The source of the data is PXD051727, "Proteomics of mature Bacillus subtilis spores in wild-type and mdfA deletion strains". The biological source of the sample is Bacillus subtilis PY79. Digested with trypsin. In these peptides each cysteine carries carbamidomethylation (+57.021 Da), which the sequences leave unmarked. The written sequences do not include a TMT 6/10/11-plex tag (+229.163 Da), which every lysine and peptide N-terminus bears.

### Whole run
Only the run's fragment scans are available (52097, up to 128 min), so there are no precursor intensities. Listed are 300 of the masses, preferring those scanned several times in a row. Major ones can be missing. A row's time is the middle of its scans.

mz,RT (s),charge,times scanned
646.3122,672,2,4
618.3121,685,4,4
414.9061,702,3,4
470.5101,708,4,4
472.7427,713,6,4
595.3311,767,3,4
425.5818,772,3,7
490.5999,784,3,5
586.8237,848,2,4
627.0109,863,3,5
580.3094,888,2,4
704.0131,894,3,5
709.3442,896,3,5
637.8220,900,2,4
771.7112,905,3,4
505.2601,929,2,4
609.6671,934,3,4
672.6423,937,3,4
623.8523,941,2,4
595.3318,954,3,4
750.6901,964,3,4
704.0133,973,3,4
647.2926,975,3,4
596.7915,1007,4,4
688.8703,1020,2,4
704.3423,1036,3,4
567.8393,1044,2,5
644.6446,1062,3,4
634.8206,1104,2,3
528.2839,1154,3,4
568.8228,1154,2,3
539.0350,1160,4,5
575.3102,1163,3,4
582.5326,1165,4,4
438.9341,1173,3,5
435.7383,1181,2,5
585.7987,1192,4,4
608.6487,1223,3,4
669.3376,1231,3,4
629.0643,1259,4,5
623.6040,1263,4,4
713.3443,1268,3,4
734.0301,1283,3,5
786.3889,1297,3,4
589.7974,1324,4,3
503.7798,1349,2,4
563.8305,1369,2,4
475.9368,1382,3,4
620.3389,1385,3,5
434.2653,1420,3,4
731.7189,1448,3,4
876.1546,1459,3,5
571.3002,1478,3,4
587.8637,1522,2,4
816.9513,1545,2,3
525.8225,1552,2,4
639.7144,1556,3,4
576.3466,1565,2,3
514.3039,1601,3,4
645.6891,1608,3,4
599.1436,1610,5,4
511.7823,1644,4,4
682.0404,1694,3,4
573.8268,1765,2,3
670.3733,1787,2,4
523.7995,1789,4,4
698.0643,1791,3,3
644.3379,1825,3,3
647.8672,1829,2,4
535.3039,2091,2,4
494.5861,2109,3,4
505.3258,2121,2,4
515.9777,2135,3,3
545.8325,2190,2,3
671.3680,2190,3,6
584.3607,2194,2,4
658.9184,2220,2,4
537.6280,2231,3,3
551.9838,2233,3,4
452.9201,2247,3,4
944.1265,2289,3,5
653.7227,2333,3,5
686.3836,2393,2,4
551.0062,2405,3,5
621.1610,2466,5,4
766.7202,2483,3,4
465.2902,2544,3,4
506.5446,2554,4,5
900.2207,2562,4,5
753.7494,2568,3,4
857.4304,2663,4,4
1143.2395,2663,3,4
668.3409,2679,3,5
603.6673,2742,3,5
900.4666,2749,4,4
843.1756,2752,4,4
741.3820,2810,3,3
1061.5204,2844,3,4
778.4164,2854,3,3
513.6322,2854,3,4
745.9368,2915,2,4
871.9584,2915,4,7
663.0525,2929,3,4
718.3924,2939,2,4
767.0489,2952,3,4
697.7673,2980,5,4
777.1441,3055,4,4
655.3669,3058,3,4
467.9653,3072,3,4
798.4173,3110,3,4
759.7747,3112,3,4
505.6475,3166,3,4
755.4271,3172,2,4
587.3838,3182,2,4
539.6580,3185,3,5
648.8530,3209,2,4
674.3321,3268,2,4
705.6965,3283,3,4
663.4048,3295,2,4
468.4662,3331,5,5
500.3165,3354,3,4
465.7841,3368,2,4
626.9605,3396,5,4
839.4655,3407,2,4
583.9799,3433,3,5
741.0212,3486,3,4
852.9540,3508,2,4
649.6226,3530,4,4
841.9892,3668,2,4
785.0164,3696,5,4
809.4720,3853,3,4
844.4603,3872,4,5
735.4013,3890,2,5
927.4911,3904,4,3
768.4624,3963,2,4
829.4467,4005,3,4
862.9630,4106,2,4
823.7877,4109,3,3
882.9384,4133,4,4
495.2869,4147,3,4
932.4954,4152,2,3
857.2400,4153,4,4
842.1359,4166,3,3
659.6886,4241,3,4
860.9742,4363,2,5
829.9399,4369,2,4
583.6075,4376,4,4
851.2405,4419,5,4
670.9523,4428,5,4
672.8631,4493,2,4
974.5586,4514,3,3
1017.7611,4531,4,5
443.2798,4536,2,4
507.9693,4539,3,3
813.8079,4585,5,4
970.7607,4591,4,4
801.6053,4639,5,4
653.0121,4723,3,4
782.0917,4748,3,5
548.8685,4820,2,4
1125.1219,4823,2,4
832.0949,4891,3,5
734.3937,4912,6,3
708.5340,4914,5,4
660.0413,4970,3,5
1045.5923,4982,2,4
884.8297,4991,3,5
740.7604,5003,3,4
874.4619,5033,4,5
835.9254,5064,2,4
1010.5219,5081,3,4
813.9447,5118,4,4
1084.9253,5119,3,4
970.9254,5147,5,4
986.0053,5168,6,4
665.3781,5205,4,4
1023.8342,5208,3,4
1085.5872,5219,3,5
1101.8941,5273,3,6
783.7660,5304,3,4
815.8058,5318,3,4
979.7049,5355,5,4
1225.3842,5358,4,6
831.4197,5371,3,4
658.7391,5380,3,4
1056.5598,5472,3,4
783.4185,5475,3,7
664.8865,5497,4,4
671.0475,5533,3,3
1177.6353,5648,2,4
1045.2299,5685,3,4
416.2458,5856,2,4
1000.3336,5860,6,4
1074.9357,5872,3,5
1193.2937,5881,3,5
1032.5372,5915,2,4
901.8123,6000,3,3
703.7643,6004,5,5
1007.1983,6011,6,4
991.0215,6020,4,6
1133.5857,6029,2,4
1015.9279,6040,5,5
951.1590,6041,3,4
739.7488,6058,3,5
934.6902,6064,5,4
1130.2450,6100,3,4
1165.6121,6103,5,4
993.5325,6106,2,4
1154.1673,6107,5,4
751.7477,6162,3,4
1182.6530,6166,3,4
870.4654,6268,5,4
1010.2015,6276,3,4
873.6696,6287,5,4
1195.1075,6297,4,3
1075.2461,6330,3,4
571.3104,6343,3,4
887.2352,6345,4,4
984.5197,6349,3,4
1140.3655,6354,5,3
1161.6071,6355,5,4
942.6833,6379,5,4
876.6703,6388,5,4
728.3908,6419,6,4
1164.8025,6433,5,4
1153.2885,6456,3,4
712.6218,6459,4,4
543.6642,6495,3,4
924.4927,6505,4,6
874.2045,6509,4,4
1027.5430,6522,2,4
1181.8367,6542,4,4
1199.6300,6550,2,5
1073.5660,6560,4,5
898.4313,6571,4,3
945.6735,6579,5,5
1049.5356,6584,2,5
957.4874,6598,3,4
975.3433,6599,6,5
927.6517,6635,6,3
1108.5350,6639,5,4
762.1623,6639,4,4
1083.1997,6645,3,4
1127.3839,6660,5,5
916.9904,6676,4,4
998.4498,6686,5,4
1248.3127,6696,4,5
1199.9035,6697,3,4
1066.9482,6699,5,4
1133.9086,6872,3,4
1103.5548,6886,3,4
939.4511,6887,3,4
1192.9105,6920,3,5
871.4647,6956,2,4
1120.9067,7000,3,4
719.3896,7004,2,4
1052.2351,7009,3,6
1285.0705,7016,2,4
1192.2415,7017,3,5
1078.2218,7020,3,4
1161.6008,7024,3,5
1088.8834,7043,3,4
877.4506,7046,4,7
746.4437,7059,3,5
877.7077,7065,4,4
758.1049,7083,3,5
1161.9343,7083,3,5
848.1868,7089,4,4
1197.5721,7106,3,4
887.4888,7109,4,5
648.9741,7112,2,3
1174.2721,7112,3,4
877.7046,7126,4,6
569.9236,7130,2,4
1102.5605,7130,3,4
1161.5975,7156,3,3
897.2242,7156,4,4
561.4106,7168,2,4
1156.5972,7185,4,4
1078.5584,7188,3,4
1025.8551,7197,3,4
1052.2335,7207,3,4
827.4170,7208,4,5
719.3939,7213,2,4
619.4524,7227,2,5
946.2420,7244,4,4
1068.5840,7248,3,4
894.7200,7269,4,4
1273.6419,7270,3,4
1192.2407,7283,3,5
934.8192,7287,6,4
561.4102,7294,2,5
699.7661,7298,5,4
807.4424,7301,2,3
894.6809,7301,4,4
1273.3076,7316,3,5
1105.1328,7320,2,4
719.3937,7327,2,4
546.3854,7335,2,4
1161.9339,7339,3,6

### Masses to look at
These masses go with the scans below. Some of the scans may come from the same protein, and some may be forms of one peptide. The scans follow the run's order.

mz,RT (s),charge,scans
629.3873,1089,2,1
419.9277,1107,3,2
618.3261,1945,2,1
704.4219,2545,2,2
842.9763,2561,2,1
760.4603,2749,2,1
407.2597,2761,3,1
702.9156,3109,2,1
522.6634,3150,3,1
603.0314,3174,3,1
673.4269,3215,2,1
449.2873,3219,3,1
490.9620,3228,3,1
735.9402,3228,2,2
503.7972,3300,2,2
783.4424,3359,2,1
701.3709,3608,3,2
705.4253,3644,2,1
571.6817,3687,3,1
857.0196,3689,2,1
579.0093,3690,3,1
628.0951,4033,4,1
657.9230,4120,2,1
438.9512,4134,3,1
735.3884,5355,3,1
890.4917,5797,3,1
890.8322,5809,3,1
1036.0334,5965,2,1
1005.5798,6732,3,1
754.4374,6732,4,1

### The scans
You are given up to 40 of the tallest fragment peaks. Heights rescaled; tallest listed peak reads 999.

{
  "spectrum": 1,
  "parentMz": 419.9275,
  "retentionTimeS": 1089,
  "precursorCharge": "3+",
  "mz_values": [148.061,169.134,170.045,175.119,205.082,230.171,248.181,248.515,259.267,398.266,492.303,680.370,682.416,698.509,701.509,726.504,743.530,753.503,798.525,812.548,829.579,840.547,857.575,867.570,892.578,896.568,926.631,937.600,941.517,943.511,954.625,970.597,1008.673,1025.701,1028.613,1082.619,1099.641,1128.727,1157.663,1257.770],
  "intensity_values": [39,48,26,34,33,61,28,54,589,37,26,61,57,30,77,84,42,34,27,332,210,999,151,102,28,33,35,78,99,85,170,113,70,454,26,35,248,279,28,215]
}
Putative IDs: {"KRNPVGE": "98%"}
From: Putative TrmH family tRNA/rRNA methyltransferase YacO (yacO, Q06753)
Ion assignments:
- 148.061: y1
- 205.082: y2
- 230.171: cleaved tag
- 726.504: b2-NH3
- 743.530: b2
- 829.579: a3
- 840.547: b3-NH3
- 857.575: b3
- 926.631: a4
- 937.600: b4-NH3
- 954.625: b4
- 1257.770: prec

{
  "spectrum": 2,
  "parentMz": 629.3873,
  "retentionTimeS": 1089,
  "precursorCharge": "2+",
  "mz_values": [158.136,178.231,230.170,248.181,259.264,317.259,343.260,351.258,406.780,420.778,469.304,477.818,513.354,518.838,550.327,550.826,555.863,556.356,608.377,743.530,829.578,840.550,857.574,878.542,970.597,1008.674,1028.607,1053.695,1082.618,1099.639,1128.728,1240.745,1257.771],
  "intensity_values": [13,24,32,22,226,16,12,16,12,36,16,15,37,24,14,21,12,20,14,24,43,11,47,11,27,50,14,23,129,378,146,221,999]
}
Putative IDs: {"KRNPVGE": "90%"}
From: Putative TrmH family tRNA/rRNA methyltransferase YacO (yacO, Q06753)
Ion assignments:
- 230.170: cleaved tag
- 469.304: b4-NH3++
- 477.818: b4++
- 518.838: b5-NH3++
- 555.863: b6++
- 743.530: b2
- 829.578: a3
- 840.550: b3-NH3
- 857.574: b3
- 1053.695: b5
- 1257.771: prec

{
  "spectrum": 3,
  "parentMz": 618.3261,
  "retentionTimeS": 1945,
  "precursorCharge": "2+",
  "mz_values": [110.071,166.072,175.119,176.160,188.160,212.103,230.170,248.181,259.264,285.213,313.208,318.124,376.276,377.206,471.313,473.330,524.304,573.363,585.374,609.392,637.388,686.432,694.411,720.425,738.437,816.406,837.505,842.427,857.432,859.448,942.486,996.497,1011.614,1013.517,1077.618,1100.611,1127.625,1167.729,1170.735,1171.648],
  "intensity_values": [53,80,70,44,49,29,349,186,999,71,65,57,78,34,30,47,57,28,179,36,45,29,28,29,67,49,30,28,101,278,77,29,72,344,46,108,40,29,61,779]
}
Putative IDs: {"M(ox)PNITVCR": "90%"}
From: Transcriptional repressor CcpN (ccpN, O34994)
Ion assignments:
- 175.119: y1
- 230.170: cleaved tag
- 318.124: y2-NH3
- 377.206: b1
- 524.304: b3-CH4SO
- 637.388: b4-CH4SO
- 738.437: b5-CH4SO
- 837.505: b6-CH4SO
- 842.427: y7-NH3
- 859.448: y7

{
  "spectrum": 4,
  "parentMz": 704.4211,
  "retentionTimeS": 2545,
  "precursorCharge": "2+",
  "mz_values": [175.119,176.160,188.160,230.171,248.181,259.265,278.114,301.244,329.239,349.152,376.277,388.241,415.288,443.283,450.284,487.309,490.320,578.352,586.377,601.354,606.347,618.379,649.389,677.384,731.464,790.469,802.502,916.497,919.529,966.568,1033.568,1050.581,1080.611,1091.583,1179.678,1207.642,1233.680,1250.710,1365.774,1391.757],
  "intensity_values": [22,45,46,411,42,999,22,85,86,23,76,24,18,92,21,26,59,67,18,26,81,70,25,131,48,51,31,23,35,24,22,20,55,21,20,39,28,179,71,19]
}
Putative IDs: {"VYANLQNK": "55%", "VYALNQNK": "10%"}
The peaks leave doubt about the order of one residue pair.
Ion assignments (best match):
- 230.171: cleaved tag
- 301.244: a1
- 329.239: b1
- 376.277: y1
- 490.320: y2
- 601.354: y3-NH3
- 618.379: y3
- 649.389: a4
- 677.384: b4
- 731.464: y4
- 790.469: b5

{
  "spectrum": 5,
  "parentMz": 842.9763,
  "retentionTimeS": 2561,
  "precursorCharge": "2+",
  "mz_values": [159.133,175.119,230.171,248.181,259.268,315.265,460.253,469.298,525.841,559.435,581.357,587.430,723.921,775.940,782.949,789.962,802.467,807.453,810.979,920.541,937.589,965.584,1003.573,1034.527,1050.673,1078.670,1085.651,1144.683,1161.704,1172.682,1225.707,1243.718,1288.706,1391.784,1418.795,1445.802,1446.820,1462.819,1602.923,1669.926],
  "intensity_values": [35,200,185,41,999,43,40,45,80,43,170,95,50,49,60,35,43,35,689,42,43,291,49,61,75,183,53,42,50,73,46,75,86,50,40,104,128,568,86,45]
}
Putative IDs: {"KTYNLM(ox)IGDR": "99%"}
From: Cell shape-determining protein MreB (mreB, Q01465)
Ion assignments:
- 175.119: y1
- 230.171: cleaved tag
- 460.253: y4
- 559.435: a1
- 587.430: b1
- 810.979: prec-CH4SO++
- 937.589: a4
- 965.584: b4
- 1034.527: y9-CH4SO
- 1050.673: a5
- 1078.670: b5
- 1161.704: b6-CH4SO
- 1225.707: b6

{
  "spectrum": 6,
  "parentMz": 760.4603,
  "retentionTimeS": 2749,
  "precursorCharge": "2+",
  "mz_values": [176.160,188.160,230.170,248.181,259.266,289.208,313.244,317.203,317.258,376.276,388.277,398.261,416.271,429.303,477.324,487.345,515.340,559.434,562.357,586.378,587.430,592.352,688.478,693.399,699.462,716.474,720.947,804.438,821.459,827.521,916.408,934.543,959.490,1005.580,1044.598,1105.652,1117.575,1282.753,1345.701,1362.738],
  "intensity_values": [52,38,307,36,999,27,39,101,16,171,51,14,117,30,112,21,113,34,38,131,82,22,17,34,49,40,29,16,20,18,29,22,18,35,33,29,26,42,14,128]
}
Putative IDs: {"SVVALQTDTK": "99%"}
From: Cell shape-determining protein MreB (mreB, Q01465)
Ion assignments:
- 230.170: cleaved tag
- 289.208: a1
- 317.203: b1
- 376.276: y1
- 388.277: a2
- 398.261: b2-H2O
- 416.271: b2
- 477.324: y2
- 487.345: a3
- 515.340: b3
- 586.378: b4
- 592.352: y3
- 693.399: y4
- 699.462: b5
- 804.438: y5-NH3
- 821.459: y5
- 827.521: b6
- 934.543: y6
- 1005.580: y7

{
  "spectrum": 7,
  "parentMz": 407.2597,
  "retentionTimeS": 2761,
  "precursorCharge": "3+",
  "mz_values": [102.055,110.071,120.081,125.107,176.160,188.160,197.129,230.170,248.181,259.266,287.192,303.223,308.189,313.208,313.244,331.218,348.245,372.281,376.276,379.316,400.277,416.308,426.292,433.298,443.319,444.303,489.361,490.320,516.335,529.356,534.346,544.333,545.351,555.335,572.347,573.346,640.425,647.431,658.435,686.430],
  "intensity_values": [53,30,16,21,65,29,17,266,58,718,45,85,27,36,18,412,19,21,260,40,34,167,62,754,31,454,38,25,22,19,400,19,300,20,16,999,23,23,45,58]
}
Putative IDs: {"TIEITGK": "99%"}
From: Cell shape-determining protein MreB (mreB, Q01465)
Ion assignments:
- 102.055: imm E
- 230.170: cleaved tag
- 303.223: a1
- 331.218: b1
- 376.276: y1
- 416.308: a2
- 426.292: b2-H2O
- 433.298: y2
- 444.303: b2
- 516.335: y3-H2O
- 534.346: y3
- 545.351: a3
- 555.335: b3-H2O
- 573.346: b3
- 647.431: y4
- 658.435: a4
- 686.430: b4

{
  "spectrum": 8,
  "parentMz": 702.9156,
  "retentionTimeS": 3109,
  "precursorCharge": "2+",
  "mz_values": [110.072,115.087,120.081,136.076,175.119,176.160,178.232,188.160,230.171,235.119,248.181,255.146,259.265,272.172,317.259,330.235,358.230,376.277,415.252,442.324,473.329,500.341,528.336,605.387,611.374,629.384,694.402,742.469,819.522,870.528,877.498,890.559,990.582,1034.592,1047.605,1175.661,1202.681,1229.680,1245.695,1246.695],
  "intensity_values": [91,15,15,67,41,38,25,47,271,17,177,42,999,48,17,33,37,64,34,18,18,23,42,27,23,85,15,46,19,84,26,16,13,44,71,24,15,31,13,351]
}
Putative IDs: {"QGITIQYVPR selected as M+1": "99%"}
From: Putative TrmH family tRNA/rRNA methyltransferase YacO (yacO, Q06753)
Ion assignments:
- 136.076: imm Y
- 175.119: y1
- 230.171: cleaved tag
- 255.146: y2-NH3
- 272.172: y2
- 330.235: a1
- 358.230: b1
- 415.252: b2
- 500.341: a3
- 528.336: b3
- 611.374: b4-H2O
- 629.384: b4
- 742.469: b5
- 870.528: b6

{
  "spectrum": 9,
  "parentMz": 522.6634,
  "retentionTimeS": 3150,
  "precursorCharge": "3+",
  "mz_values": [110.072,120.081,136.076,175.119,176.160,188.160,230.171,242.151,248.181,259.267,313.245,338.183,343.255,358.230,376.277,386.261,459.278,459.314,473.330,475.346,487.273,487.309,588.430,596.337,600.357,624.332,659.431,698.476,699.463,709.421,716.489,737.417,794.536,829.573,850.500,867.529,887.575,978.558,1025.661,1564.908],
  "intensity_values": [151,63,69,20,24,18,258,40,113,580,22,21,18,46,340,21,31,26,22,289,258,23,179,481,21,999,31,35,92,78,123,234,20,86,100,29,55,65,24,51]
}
Putative IDs: {"QEHILQIVK": "99%"}
From: Transcriptional repressor CcpN (ccpN, O34994)
Ion assignments:
- 110.072: imm H
- 230.171: cleaved tag
- 242.151: int LQ
- 358.230: b1
- 376.277: y1
- 459.278: a2
- 475.346: y2
- 487.273: b2
- 588.430: y3
- 596.337: a3
- 624.332: b3
- 698.476: y4-H2O
- 699.463: y4-NH3
- 709.421: a4
- 716.489: y4
- 737.417: b4
- 829.573: y5
- 850.500: b5
- 978.558: b6

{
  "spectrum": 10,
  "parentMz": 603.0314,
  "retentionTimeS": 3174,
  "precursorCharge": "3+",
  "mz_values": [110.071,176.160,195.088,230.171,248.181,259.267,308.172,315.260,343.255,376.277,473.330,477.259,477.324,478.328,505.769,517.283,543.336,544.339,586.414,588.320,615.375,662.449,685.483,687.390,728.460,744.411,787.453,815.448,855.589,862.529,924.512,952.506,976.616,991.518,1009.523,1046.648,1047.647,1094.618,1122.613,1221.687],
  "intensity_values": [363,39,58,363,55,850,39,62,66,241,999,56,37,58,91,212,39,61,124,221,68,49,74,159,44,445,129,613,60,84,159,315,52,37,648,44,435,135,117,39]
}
Putative IDs: {"TADAVGAHGIVIPK": "99%"}
From: Putative TrmH family tRNA/rRNA methyltransferase YacO (yacO, Q06753)
Ion assignments:
- 110.071: imm H
- 195.088: int HG
- 230.171: cleaved tag
- 308.172: int HGI
- 376.277: y1
- 473.330: y2
- 517.283: b3
- 586.414: y3
- 588.320: b4
- 685.483: y4
- 687.390: b5
- 744.411: b6
- 787.453: a7
- 815.448: b7
- 855.589: y6
- 924.512: a8
- 952.506: b8
- 991.518: b9-H2O
- 1009.523: b9
- 1094.618: a10
- 1122.613: b10
- 1221.687: b11

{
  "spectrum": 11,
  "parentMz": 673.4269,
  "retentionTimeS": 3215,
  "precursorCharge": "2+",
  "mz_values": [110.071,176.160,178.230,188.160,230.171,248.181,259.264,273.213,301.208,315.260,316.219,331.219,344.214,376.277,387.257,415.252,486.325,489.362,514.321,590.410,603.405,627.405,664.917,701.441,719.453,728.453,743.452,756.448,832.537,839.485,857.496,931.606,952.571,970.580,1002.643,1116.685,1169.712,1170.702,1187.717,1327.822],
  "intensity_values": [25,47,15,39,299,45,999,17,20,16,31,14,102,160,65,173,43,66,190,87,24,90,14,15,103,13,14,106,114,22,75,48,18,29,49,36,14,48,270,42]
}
Putative IDs: {"NAVIETLK": "99%"}
From: Putative TrmH family tRNA/rRNA methyltransferase YacO (yacO, Q06753)
Ion assignments:
- 230.171: cleaved tag
- 316.219: a1
- 344.214: b1
- 376.277: y1
- 387.257: a2
- 415.252: b2
- 486.325: a3
- 489.362: y2
- 514.321: b3
- 590.410: y3
- 627.405: b4
- 664.917: prec-NH3++
- 701.441: y4-H2O
- 719.453: y4
- 728.453: a5
- 756.448: b5
- 832.537: y5
- 839.485: b6-H2O
- 857.496: b6
- 931.606: y6
- 952.571: b7-H2O
- 970.580: b7
- 1002.643: y7

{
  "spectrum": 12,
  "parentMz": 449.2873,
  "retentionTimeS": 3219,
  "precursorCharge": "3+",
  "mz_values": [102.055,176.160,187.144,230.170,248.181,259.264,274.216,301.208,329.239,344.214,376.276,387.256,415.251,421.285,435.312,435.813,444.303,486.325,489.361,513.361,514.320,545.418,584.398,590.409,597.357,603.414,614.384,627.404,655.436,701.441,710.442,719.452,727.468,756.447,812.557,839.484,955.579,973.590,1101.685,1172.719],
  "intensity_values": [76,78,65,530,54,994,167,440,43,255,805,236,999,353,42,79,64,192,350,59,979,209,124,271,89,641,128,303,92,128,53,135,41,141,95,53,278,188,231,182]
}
Same neutral mass as scan 11, at another charge and at about the same time. Shared peaks include that scan's b2, b3, b4, b5, y1, y2, y3 and y4.
Putative IDs: {"NAVIETLK": "99%"}
From: Putative TrmH family tRNA/rRNA methyltransferase YacO (yacO, Q06753)
Ion assignments:
- 102.055: imm E
- 230.170: cleaved tag
- 344.214: b1
- 376.276: y1
- 387.256: a2
- 415.251: b2
- 486.325: a3
- 489.361: y2
- 514.320: b3
- 590.409: y3
- 627.404: b4
- 701.441: y4-H2O
- 719.452: y4
- 756.447: b5
- 839.484: b6-H2O

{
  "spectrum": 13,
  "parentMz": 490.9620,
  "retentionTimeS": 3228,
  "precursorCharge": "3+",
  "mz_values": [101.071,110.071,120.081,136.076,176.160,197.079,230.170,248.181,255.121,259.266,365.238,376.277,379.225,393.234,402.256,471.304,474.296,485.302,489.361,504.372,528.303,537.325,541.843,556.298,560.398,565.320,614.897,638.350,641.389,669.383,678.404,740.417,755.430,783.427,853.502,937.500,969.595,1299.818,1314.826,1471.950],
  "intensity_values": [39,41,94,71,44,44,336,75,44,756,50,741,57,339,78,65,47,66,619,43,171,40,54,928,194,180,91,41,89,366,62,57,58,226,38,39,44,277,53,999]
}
Putative IDs: {"YYINQAIK": "99%"}
From: Cell shape-determining protein MreB (mreB, Q01465)
Ion assignments:
- 101.071: imm Q
- 136.076: imm Y
- 230.170: cleaved tag
- 365.238: a1
- 376.277: y1
- 393.234: b1
- 489.361: y2
- 528.303: a2
- 556.298: b2
- 560.398: y3
- 641.389: a3
- 669.383: b3
- 755.430: a4
- 783.427: b4

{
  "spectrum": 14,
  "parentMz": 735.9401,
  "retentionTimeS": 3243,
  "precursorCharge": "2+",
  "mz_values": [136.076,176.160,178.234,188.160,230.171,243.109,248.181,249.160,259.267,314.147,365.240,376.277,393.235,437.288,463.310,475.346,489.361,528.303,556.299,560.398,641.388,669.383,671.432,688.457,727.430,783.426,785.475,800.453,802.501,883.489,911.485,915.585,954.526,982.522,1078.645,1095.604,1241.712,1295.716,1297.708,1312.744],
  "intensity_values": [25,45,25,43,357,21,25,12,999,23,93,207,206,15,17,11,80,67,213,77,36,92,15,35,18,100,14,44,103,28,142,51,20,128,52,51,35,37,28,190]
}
The same neutral mass as scan 13, in a different charge state and at about the same time. Shared peaks include scan 13's b1, b2, b3, b4, y1, y2 and y3.
Putative IDs: {"YYINQAIK": "99%"}
From: Cell shape-determining protein MreB (mreB, Q01465)
Ion assignments:
- 136.076: imm Y
- 230.171: cleaved tag
- 243.109: int NQ
- 314.147: int NQA
- 365.240: a1
- 376.277: y1
- 393.235: b1
- 489.361: y2
- 528.303: a2
- 556.299: b2
- 560.398: y3
- 641.388: a3
- 669.383: b3
- 671.432: y4-NH3
- 688.457: y4
- 727.430: prec-NH3++
- 783.426: b4
- 785.475: y5-NH3
- 802.501: y5
- 883.489: a5
- 911.485: b5
- 915.585: y6
- 954.526: a6
- 982.522: b6
- 1078.645: y7
- 1095.604: b7

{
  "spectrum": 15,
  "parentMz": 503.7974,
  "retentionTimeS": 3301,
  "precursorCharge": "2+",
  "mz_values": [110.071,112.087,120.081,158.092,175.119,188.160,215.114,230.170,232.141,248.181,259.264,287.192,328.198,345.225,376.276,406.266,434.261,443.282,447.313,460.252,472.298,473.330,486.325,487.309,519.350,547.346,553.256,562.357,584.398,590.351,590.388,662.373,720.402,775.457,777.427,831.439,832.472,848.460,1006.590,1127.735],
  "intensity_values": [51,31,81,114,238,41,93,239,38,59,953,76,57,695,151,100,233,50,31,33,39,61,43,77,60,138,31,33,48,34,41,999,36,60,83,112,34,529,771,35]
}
Putative IDs: {"GFEVIGR": "95%"}
From: Transcriptional repressor CcpN (ccpN, O34994)
Ion assignments:
- 112.087: imm R-NH3
- 120.081: imm F
- 158.092: y1-NH3
- 175.119: y1
- 215.114: y2-NH3
- 230.170: cleaved tag
- 232.141: y2
- 287.192: b1
- 328.198: y3-NH3
- 345.225: y3
- 406.266: a2
- 434.261: b2
- 662.373: b4
- 720.402: y6
- 775.457: b5
- 832.472: b6
- 1006.590: prec

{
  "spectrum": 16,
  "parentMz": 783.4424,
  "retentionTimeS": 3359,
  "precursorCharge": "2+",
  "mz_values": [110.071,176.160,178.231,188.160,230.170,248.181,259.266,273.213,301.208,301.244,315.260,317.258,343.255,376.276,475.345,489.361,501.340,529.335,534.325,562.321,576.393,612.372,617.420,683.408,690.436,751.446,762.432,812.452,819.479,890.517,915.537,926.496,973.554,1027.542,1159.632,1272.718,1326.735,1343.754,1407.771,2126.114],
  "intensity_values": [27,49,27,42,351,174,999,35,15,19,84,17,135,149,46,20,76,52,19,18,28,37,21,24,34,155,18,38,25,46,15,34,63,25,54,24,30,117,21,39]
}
Putative IDs: {"LWM(ox)AENTVK": "99%"}
From: Putative TrmH family tRNA/rRNA methyltransferase YacO (yacO, Q06753)
Ion assignments:
- 230.170: cleaved tag
- 315.260: a1
- 343.255: b1
- 376.276: y1
- 475.345: y2
- 501.340: a2
- 529.335: b2
- 576.393: y3
- 612.372: b3-CH4SO
- 683.408: b4-CH4SO
- 690.436: y4
- 751.446: prec-CH4SO++
- 812.452: b5-CH4SO
- 819.479: y5
- 890.517: y6
- 926.496: b6-CH4SO
- 973.554: y7-CH4SO
- 1027.542: b7-CH4SO
- 1159.632: y8-CH4SO

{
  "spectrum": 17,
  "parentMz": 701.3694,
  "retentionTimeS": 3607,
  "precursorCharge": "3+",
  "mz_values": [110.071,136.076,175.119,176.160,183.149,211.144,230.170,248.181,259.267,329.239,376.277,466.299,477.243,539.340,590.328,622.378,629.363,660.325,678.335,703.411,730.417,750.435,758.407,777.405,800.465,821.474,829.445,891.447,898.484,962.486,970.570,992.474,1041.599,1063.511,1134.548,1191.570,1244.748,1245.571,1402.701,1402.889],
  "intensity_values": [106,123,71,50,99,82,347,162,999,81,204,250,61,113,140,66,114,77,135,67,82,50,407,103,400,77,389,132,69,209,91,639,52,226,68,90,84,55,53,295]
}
Putative IDs: {"M(ox)EATVNAAALAQM(ox)YK": "90%"}
From: Probable phosphate butyryltransferase (yqiS, P54530)
Ion assignments:
- 136.076: imm Y
- 230.170: cleaved tag
- 376.277: y1
- 539.340: y2
- 622.378: y3-CH4SO
- 660.325: b4-H2O
- 678.335: b4
- 750.435: y4-CH4SO
- 777.405: b5
- 821.474: y5-CH4SO
- 891.447: b6
- 898.484: b7-CH4SO
- 962.486: b7

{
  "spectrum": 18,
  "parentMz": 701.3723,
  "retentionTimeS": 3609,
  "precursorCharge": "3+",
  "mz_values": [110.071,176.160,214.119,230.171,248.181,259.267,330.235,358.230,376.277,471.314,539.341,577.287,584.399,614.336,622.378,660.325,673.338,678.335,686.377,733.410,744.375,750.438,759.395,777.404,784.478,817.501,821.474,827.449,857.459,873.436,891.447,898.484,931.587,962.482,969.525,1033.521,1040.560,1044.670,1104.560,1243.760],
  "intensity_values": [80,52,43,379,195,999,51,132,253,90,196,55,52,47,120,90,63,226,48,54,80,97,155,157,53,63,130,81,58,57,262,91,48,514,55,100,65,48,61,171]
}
Same precursor as scan 17 and at about the same time. Shared peaks include scan 17's b4, b5, b6, b7, y1 and y2.
Putative IDs: {"M(ox)EATVNAAALAQM(ox)YK": "99%"}
From: Probable phosphate butyryltransferase (yqiS, P54530)
Ion assignments:
- 214.119: int AAA
- 230.171: cleaved tag
- 376.277: y1
- 539.341: y2
- 577.287: b3
- 614.336: b4-CH4SO
- 622.378: y3-CH4SO
- 660.325: b4-H2O
- 678.335: b4
- 686.377: y3
- 750.438: y4-CH4SO
- 759.395: b5-H2O
- 777.404: b5
- 821.474: y5-CH4SO
- 827.449: b6-CH4SO
- 873.436: b6-H2O
- 891.447: b6
- 898.484: b7-CH4SO
- 962.482: b7
- 969.525: b8-CH4SO
- 1033.521: b8
- 1040.560: b9-CH4SO
- 1104.560: b9

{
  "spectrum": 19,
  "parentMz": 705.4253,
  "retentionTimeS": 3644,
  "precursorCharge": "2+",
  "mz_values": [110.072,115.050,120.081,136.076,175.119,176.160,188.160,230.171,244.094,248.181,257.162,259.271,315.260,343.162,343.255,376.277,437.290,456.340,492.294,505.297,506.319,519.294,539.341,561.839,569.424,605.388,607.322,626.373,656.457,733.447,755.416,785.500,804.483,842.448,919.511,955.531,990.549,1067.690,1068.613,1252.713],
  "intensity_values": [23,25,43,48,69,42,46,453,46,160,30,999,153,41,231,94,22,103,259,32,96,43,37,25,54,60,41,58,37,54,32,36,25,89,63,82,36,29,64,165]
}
Putative IDs: no confident match
Seems to contain ions of: IILSESYK, charge 2, m/z 705.93; its peaks: y1 376.277, b2 456.340, y2 539.341, b3 569.424, y3 626.373, b4 656.457, y4 755.416, b5 785.500, y5 842.448, y6 955.531, y7 1068.613

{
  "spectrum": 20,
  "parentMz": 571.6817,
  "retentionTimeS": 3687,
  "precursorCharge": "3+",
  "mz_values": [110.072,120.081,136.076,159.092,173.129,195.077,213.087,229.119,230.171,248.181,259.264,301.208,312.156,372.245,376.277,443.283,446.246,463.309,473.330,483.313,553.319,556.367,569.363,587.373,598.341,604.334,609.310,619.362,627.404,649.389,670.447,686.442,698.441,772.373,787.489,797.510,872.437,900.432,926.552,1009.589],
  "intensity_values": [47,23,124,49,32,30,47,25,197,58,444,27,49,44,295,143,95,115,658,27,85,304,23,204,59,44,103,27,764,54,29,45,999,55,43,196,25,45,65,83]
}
Putative IDs: {"AAALAAVETVNPK": "99%"}
From: Probable phosphate butyryltransferase (yqiS, P54530)
Ion assignments:
- 229.119: int VE
- 230.171: cleaved tag
- 301.208: b1
- 372.245: b2
- 376.277: y1
- 443.283: b3
- 473.330: y2
- 556.367: b4
- 569.363: y3-H2O
- 587.373: y3
- 627.404: b5
- 670.447: a6
- 686.442: y4
- 698.441: b6
- 787.489: y5
- 797.510: b7
- 926.552: b8
- 1009.589: b9-H2O
Further peaks fit a co-eluting peptide: TDYYQYWSK, charge 3, m/z 571.29; its peaks: b2 446.246, y2 463.309, b3 609.310, y3 649.389, b4 772.373, b5 900.432

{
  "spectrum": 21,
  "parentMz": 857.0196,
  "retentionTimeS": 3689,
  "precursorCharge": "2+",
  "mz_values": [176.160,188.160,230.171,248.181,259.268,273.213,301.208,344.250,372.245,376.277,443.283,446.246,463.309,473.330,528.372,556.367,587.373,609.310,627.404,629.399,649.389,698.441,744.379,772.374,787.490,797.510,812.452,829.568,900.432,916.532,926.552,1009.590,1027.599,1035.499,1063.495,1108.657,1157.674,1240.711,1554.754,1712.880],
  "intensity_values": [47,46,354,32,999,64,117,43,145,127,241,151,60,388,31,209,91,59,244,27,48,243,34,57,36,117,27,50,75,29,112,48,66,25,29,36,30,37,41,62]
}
The same neutral mass as scan 20, in a different charge state and at about the same time. Shared peaks include scan 20's b5, b6, b7, b8, y1, y2, y3 and y5.
Putative IDs: {"AAALAAVETVNPK": "99%"}
From: Probable phosphate butyryltransferase (yqiS, P54530)
Ion assignments:
- 230.171: cleaved tag
- 273.213: a1
- 301.208: b1
- 344.250: a2
- 372.245: b2
- 376.277: y1
- 443.283: b3
- 473.330: y2
- 528.372: a4
- 556.367: b4
- 587.373: y3
- 627.404: b5
- 698.441: b6
- 787.490: y5
- 797.510: b7
- 916.532: y6
- 926.552: b8
- 1009.590: b9-H2O
- 1027.599: b9
- 1108.657: b10-H2O
- 1157.674: y9
- 1240.711: b11
Further peaks fit a co-eluting peptide: TDYYQYWSK, charge 2, m/z 856.44; its peaks: b2 446.246, y2 463.309, b3 609.310, y3 649.389, b4 772.374, y4 812.452, b5 900.432, b6 1063.495

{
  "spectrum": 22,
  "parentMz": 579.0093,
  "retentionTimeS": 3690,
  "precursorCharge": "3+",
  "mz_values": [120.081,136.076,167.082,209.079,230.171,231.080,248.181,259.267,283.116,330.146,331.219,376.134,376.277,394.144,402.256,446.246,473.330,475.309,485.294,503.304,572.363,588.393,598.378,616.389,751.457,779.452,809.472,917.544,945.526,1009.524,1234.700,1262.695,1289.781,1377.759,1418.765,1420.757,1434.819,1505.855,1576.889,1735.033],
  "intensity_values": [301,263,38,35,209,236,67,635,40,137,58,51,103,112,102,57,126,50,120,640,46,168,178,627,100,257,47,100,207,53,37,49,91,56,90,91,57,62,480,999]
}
Putative IDs: no reliable match

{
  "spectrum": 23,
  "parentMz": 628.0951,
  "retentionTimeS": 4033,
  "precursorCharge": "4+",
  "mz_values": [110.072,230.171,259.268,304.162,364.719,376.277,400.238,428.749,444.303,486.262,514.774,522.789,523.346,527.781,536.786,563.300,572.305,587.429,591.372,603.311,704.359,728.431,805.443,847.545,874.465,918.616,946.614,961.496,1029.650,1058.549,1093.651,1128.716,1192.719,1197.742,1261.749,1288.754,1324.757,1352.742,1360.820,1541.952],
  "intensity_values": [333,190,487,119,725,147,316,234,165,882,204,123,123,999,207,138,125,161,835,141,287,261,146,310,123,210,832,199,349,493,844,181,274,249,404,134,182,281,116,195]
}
Putative IDs: {"KPYVM(ox)VCVPSGITAVEER": "99%"}
From: Cell shape-determining protein MreB (mreB, Q01465)
Ion assignments:
- 230.171: cleaved tag
- 304.162: y2
- 587.429: b1
- 603.311: y5
- 704.359: y6
- 847.545: b3
- 874.465: y8
- 918.616: a4
- 946.614: b4
- 961.496: y9
- 1029.650: b5-CH4SO
- 1058.549: y10
- 1093.651: b5
- 1128.716: b6-CH4SO
- 1192.719: b6
- 1288.754: b7-CH4SO
- 1324.757: a7
- 1352.742: b7

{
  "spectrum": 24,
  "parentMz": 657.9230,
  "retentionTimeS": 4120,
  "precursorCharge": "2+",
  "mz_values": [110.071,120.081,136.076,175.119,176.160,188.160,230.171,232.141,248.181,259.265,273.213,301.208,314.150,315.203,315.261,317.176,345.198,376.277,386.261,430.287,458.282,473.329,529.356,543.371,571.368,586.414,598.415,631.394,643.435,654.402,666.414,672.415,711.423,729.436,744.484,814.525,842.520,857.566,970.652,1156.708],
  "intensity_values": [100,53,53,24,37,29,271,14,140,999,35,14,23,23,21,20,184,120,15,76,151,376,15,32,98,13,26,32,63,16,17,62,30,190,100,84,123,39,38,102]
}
Putative IDs: {"DLLTGLPK": "99%"}
From: Cell shape-determining protein MreB (mreB, Q01465)
Ion assignments:
- 230.171: cleaved tag
- 345.198: b1
- 376.277: y1
- 430.287: a2
- 458.282: b2
- 473.329: y2
- 543.371: a3
- 571.368: b3
- 586.414: y3
- 643.435: y4
- 654.402: b4-H2O
- 672.415: b4
- 711.423: b5-H2O
- 729.436: b5
- 744.484: y5
- 814.525: a6
- 842.520: b6
- 857.566: y6
- 970.652: y7

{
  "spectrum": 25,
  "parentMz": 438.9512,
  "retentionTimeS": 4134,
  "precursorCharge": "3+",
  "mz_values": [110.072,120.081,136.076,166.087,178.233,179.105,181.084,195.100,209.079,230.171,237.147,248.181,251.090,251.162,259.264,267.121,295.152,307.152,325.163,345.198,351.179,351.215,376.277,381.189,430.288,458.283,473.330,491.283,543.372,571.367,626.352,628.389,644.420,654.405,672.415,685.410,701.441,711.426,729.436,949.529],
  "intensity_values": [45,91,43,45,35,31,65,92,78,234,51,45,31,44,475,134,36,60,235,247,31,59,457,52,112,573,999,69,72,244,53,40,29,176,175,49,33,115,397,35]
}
The same neutral mass as scan 24, at another charge and at about the same time. Recurring here: that scan's b1, b2, b3, b4, b5, y1 and y2.
Putative IDs: {"DLLTGLPK": "99%"}
From: Cell shape-determining protein MreB (mreB, Q01465)
Ion assignments:
- 230.171: cleaved tag
- 345.198: b1
- 376.277: y1
- 430.288: a2
- 458.283: b2
- 473.330: y2
- 543.372: a3
- 571.367: b3
- 644.420: a4
- 654.405: b4-H2O
- 672.415: b4
- 701.441: a5
- 711.426: b5-H2O
- 729.436: b5

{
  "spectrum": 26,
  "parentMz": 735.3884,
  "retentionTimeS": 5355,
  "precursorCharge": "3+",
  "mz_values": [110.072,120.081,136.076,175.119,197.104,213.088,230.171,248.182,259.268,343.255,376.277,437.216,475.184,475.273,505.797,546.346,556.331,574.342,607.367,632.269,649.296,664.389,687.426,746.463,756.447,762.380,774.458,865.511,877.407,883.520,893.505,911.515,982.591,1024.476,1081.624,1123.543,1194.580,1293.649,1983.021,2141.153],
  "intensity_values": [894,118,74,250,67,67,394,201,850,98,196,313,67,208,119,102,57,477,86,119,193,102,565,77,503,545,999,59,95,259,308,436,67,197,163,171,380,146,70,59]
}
Putative IDs: {"SASVLSHVAVFDIPDFDR": "99%"}
From: Probable phosphate butyryltransferase (yqiS, P54530)
Ion assignments:
- 110.072: imm H
- 120.081: imm F
- 175.119: y1
- 213.088: int PD
- 230.171: cleaved tag
- 437.216: y3
- 475.184: int PDFD
- 475.273: b3
- 505.797: b8++
- 546.346: a4
- 556.331: b4-H2O
- 574.342: b4
- 632.269: y5-NH3
- 649.296: y5
- 664.389: b11++
- 687.426: b5
- 746.463: a6
- 756.447: b6-H2O
- 762.380: y6
- 774.458: b6
- 877.407: y7
- 883.520: a7
- 893.505: b7-H2O
- 911.515: b7
- 1024.476: y8
- 1081.624: b9
- 1123.543: y9
- 1194.580: y10
- 1293.649: y11

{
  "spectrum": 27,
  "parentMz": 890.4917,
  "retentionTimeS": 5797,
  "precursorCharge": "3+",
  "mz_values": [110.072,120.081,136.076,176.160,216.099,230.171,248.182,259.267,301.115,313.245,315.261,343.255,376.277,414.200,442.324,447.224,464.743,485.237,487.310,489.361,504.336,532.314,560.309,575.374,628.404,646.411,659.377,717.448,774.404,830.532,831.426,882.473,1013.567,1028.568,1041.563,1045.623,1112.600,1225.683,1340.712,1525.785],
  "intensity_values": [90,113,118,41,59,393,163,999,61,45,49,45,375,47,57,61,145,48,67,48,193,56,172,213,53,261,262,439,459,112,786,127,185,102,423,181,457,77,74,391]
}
Putative IDs: {"GCIVDGPLALDNAVSQIAAAQK": "99%"}
From: Probable phosphate butyryltransferase (yqiS, P54530)
Ion assignments:
- 216.099: int SQ
- 230.171: cleaved tag
- 301.115: int DNA
- 376.277: y1
- 414.200: int ALDN
- 447.224: b2
- 487.310: y2-NH3
- 504.336: y2
- 532.314: a3
- 560.309: b3
- 575.374: y3
- 628.404: y4-H2O
- 646.411: y4
- 659.377: b4
- 717.448: y5
- 774.404: b5
- 830.532: y6
- 831.426: b6
- 1013.567: a8
- 1041.563: b8
- 1045.623: y8
- 1112.600: b9
- 1225.683: b10
- 1340.712: b11
- 1525.785: b13

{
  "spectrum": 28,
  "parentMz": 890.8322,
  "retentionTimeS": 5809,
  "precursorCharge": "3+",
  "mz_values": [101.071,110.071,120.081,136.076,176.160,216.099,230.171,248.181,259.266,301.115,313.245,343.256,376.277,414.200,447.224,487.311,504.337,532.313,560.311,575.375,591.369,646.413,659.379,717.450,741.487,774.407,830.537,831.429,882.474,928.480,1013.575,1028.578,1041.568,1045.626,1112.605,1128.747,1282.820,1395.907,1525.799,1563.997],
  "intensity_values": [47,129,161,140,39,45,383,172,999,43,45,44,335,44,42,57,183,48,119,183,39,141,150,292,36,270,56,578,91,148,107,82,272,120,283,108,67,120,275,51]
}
Putative IDs: {"GCIVDGPLALDNAVSQIAAAQK selected as M+1": "99%"}
From: Probable phosphate butyryltransferase (yqiS, P54530)
Ion assignments:
- 101.071: imm Q
- 216.099: int SQ
- 230.171: cleaved tag
- 301.115: int DNA
- 376.277: y1
- 414.200: int ALDN
- 447.224: b2
- 487.311: y2-NH3
- 504.337: y2
- 532.313: a3
- 560.311: b3
- 575.375: y3
- 646.413: y4
- 659.379: b4
- 717.450: y5
- 774.407: b5
- 830.537: y6
- 831.429: b6
- 928.480: b7
- 1013.575: a8
- 1041.568: b8
- 1045.626: y8
- 1112.605: b9
- 1525.799: b13

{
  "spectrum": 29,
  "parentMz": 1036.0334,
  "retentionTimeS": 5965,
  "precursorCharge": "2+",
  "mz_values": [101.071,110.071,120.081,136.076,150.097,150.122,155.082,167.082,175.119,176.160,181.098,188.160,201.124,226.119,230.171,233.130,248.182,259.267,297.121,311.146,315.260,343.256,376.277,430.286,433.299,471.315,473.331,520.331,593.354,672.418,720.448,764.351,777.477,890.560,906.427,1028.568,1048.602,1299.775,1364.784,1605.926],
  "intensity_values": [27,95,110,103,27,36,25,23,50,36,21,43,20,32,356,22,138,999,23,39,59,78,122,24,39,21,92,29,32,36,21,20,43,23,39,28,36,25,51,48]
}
Putative IDs: {"LYSIALAICASEEYTH selected as M+1": "25%"}
From: Probable phosphate butyryltransferase (yqiS, P54530), if the peptide is right
Ion assignments:
- 110.071: imm H
- 136.076: imm Y
- 230.171: cleaved tag
- 315.260: a1
- 343.256: b1
- 593.354: b3
- 777.477: b5
- 890.560: b6

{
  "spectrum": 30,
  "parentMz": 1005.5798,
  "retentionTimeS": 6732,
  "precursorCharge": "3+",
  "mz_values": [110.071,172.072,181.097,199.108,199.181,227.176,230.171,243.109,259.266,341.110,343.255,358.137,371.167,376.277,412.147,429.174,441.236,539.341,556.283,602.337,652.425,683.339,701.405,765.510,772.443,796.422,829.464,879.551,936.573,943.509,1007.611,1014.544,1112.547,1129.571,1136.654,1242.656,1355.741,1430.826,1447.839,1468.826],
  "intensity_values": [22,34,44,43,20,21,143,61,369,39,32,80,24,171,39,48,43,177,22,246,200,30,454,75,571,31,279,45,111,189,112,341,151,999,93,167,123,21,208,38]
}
Putative IDs: {"ISGDVAGNADILLVPTIEAGNILYK": "99%"}
From: Probable phosphate butyryltransferase (yqiS, P54530)
Ion assignments:
- 172.072: int GN
- 181.097: int PT-H2O
- 199.108: int PT
- 199.181: int IL-CO
- 227.176: int IL
- 230.171: cleaved tag
- 243.109: int AGN
- 343.255: b1
- 358.137: int GNAD
- 376.277: y1
- 441.236: int PTIE
- 539.341: y2
- 602.337: b4
- 652.425: y3
- 701.405: b5
- 765.510: y4
- 772.443: b6
- 829.464: b7
- 879.551: y5
- 936.573: y6
- 943.509: b8
- 1007.611: y7
- 1014.544: b9
- 1112.547: b10-NH3
- 1129.571: b10
- 1136.654: y8
- 1242.656: b11
- 1355.741: b12
- 1430.826: y11-NH3
- 1447.839: y11
- 1468.826: b13

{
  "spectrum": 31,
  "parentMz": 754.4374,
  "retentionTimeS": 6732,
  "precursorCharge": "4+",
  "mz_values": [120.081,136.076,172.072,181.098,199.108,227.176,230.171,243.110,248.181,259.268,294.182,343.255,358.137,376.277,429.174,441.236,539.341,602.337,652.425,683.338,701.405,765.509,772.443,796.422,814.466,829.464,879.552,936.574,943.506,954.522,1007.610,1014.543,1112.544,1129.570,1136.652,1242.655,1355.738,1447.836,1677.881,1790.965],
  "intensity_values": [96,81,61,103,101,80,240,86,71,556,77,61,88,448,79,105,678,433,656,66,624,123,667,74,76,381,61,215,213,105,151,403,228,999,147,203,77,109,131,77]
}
Same neutral mass as scan 30, at another charge and at about the same time. Shared peaks include scan 30's y2, y3, y4, y5, y6, y7, y8 and y11.
Putative IDs: {"ISGDVAGNADILLVPTIEAGNILYK": "99%"}
From: Probable phosphate butyryltransferase (yqiS, P54530)
Ion assignments:
- 136.076: imm Y
- 172.072: int GN
- 181.098: int PT-H2O
- 199.108: int PT
- 227.176: int IL
- 230.171: cleaved tag
- 243.110: int AGN
- 343.255: b1
- 358.137: int GNAD
- 376.277: y1
- 441.236: int PTIE
- 539.341: y2
- 602.337: b4
- 652.425: y3
- 701.405: b5
- 765.509: y4
- 772.443: b6
- 829.464: b7
- 879.552: y5
- 936.574: y6
- 943.506: b8
- 1007.610: y7
- 1014.543: b9
- 1112.544: b10-NH3
- 1129.570: b10
- 1136.652: y8
- 1242.655: b11
- 1355.738: b12
- 1447.836: y11

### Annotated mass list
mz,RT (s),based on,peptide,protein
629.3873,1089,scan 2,KRNPVGE,yacO
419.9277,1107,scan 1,KRNPVGE,yacO
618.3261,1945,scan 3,M(ox)PNITVCR,ccpN
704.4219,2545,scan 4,VYANLQNK (uncertain),-
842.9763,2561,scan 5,KTYNLM(ox)IGDR,mreB
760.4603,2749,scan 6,SVVALQTDTK,mreB
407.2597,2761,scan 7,TIEITGK,mreB
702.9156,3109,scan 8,QGITIQYVPR selected as M+1,yacO
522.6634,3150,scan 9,QEHILQIVK,ccpN
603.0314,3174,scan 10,TADAVGAHGIVIPK,yacO
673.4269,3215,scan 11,NAVIETLK,yacO
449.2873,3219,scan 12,NAVIETLK,yacO
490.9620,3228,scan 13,YYINQAIK,mreB
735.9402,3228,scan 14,YYINQAIK,mreB
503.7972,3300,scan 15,GFEVIGR,ccpN
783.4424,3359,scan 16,LWM(ox)AENTVK,yacO
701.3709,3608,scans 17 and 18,M(ox)EATVNAAALAQM(ox)YK,yqiS
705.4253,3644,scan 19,unknown,-
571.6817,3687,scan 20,AAALAAVETVNPK,yqiS
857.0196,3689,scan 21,AAALAAVETVNPK,yqiS
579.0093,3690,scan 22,unknown,-
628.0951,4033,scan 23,KPYVM(ox)VCVPSGITAVEER,mreB
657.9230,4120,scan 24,DLLTGLPK,mreB
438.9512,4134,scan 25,DLLTGLPK,mreB
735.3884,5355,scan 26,SASVLSHVAVFDIPDFDR,yqiS
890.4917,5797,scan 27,GCIVDGPLALDNAVSQIAAAQK,yqiS
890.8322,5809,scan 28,GCIVDGPLALDNAVSQIAAAQK selected as M+1,yqiS
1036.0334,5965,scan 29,LYSIALAICASEEYTH selected as M+1 (only a guess),"yqiS, if the peptide is right"
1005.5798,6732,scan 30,ISGDVAGNADILLVPTIEAGNILYK,yqiS
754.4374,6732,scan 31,ISGDVAGNADILLVPTIEAGNILYK,yqiS

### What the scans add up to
- Scans 1, 2, 8, 10, 11, 12 and 16: 5 peptides of Putative TrmH family tRNA/rRNA methyltransferase YacO (yacO, Q06753). These scans cover residues 12-19, 27-35, 48-57, 117-130 and 243-249 of its 249 residues.
- Scans 3, 9 and 15: 3 peptides of Transcriptional repressor CcpN (ccpN, O34994). These scans cover residues 10-18, 151-158 and 187-193 of its 212 residues.
- Scans 5, 6, 7, 13, 14, 23, 24 and 25: 6 peptides of Cell shape-determining protein MreB (mreB, Q01465). These scans cover residues 33-42, 85-92, 100-117, 197-206 and 233-247 of its 337 residues.
- Scans 17, 18, 20, 21, 26, 27, 28, 30 and 31: 5 peptides of Probable phosphate butyryltransferase (yqiS, P54530). These scans cover residues 114-131, 170-197, 203-224 and 226-250 of its 299 residues. Scan 29 may belong here too.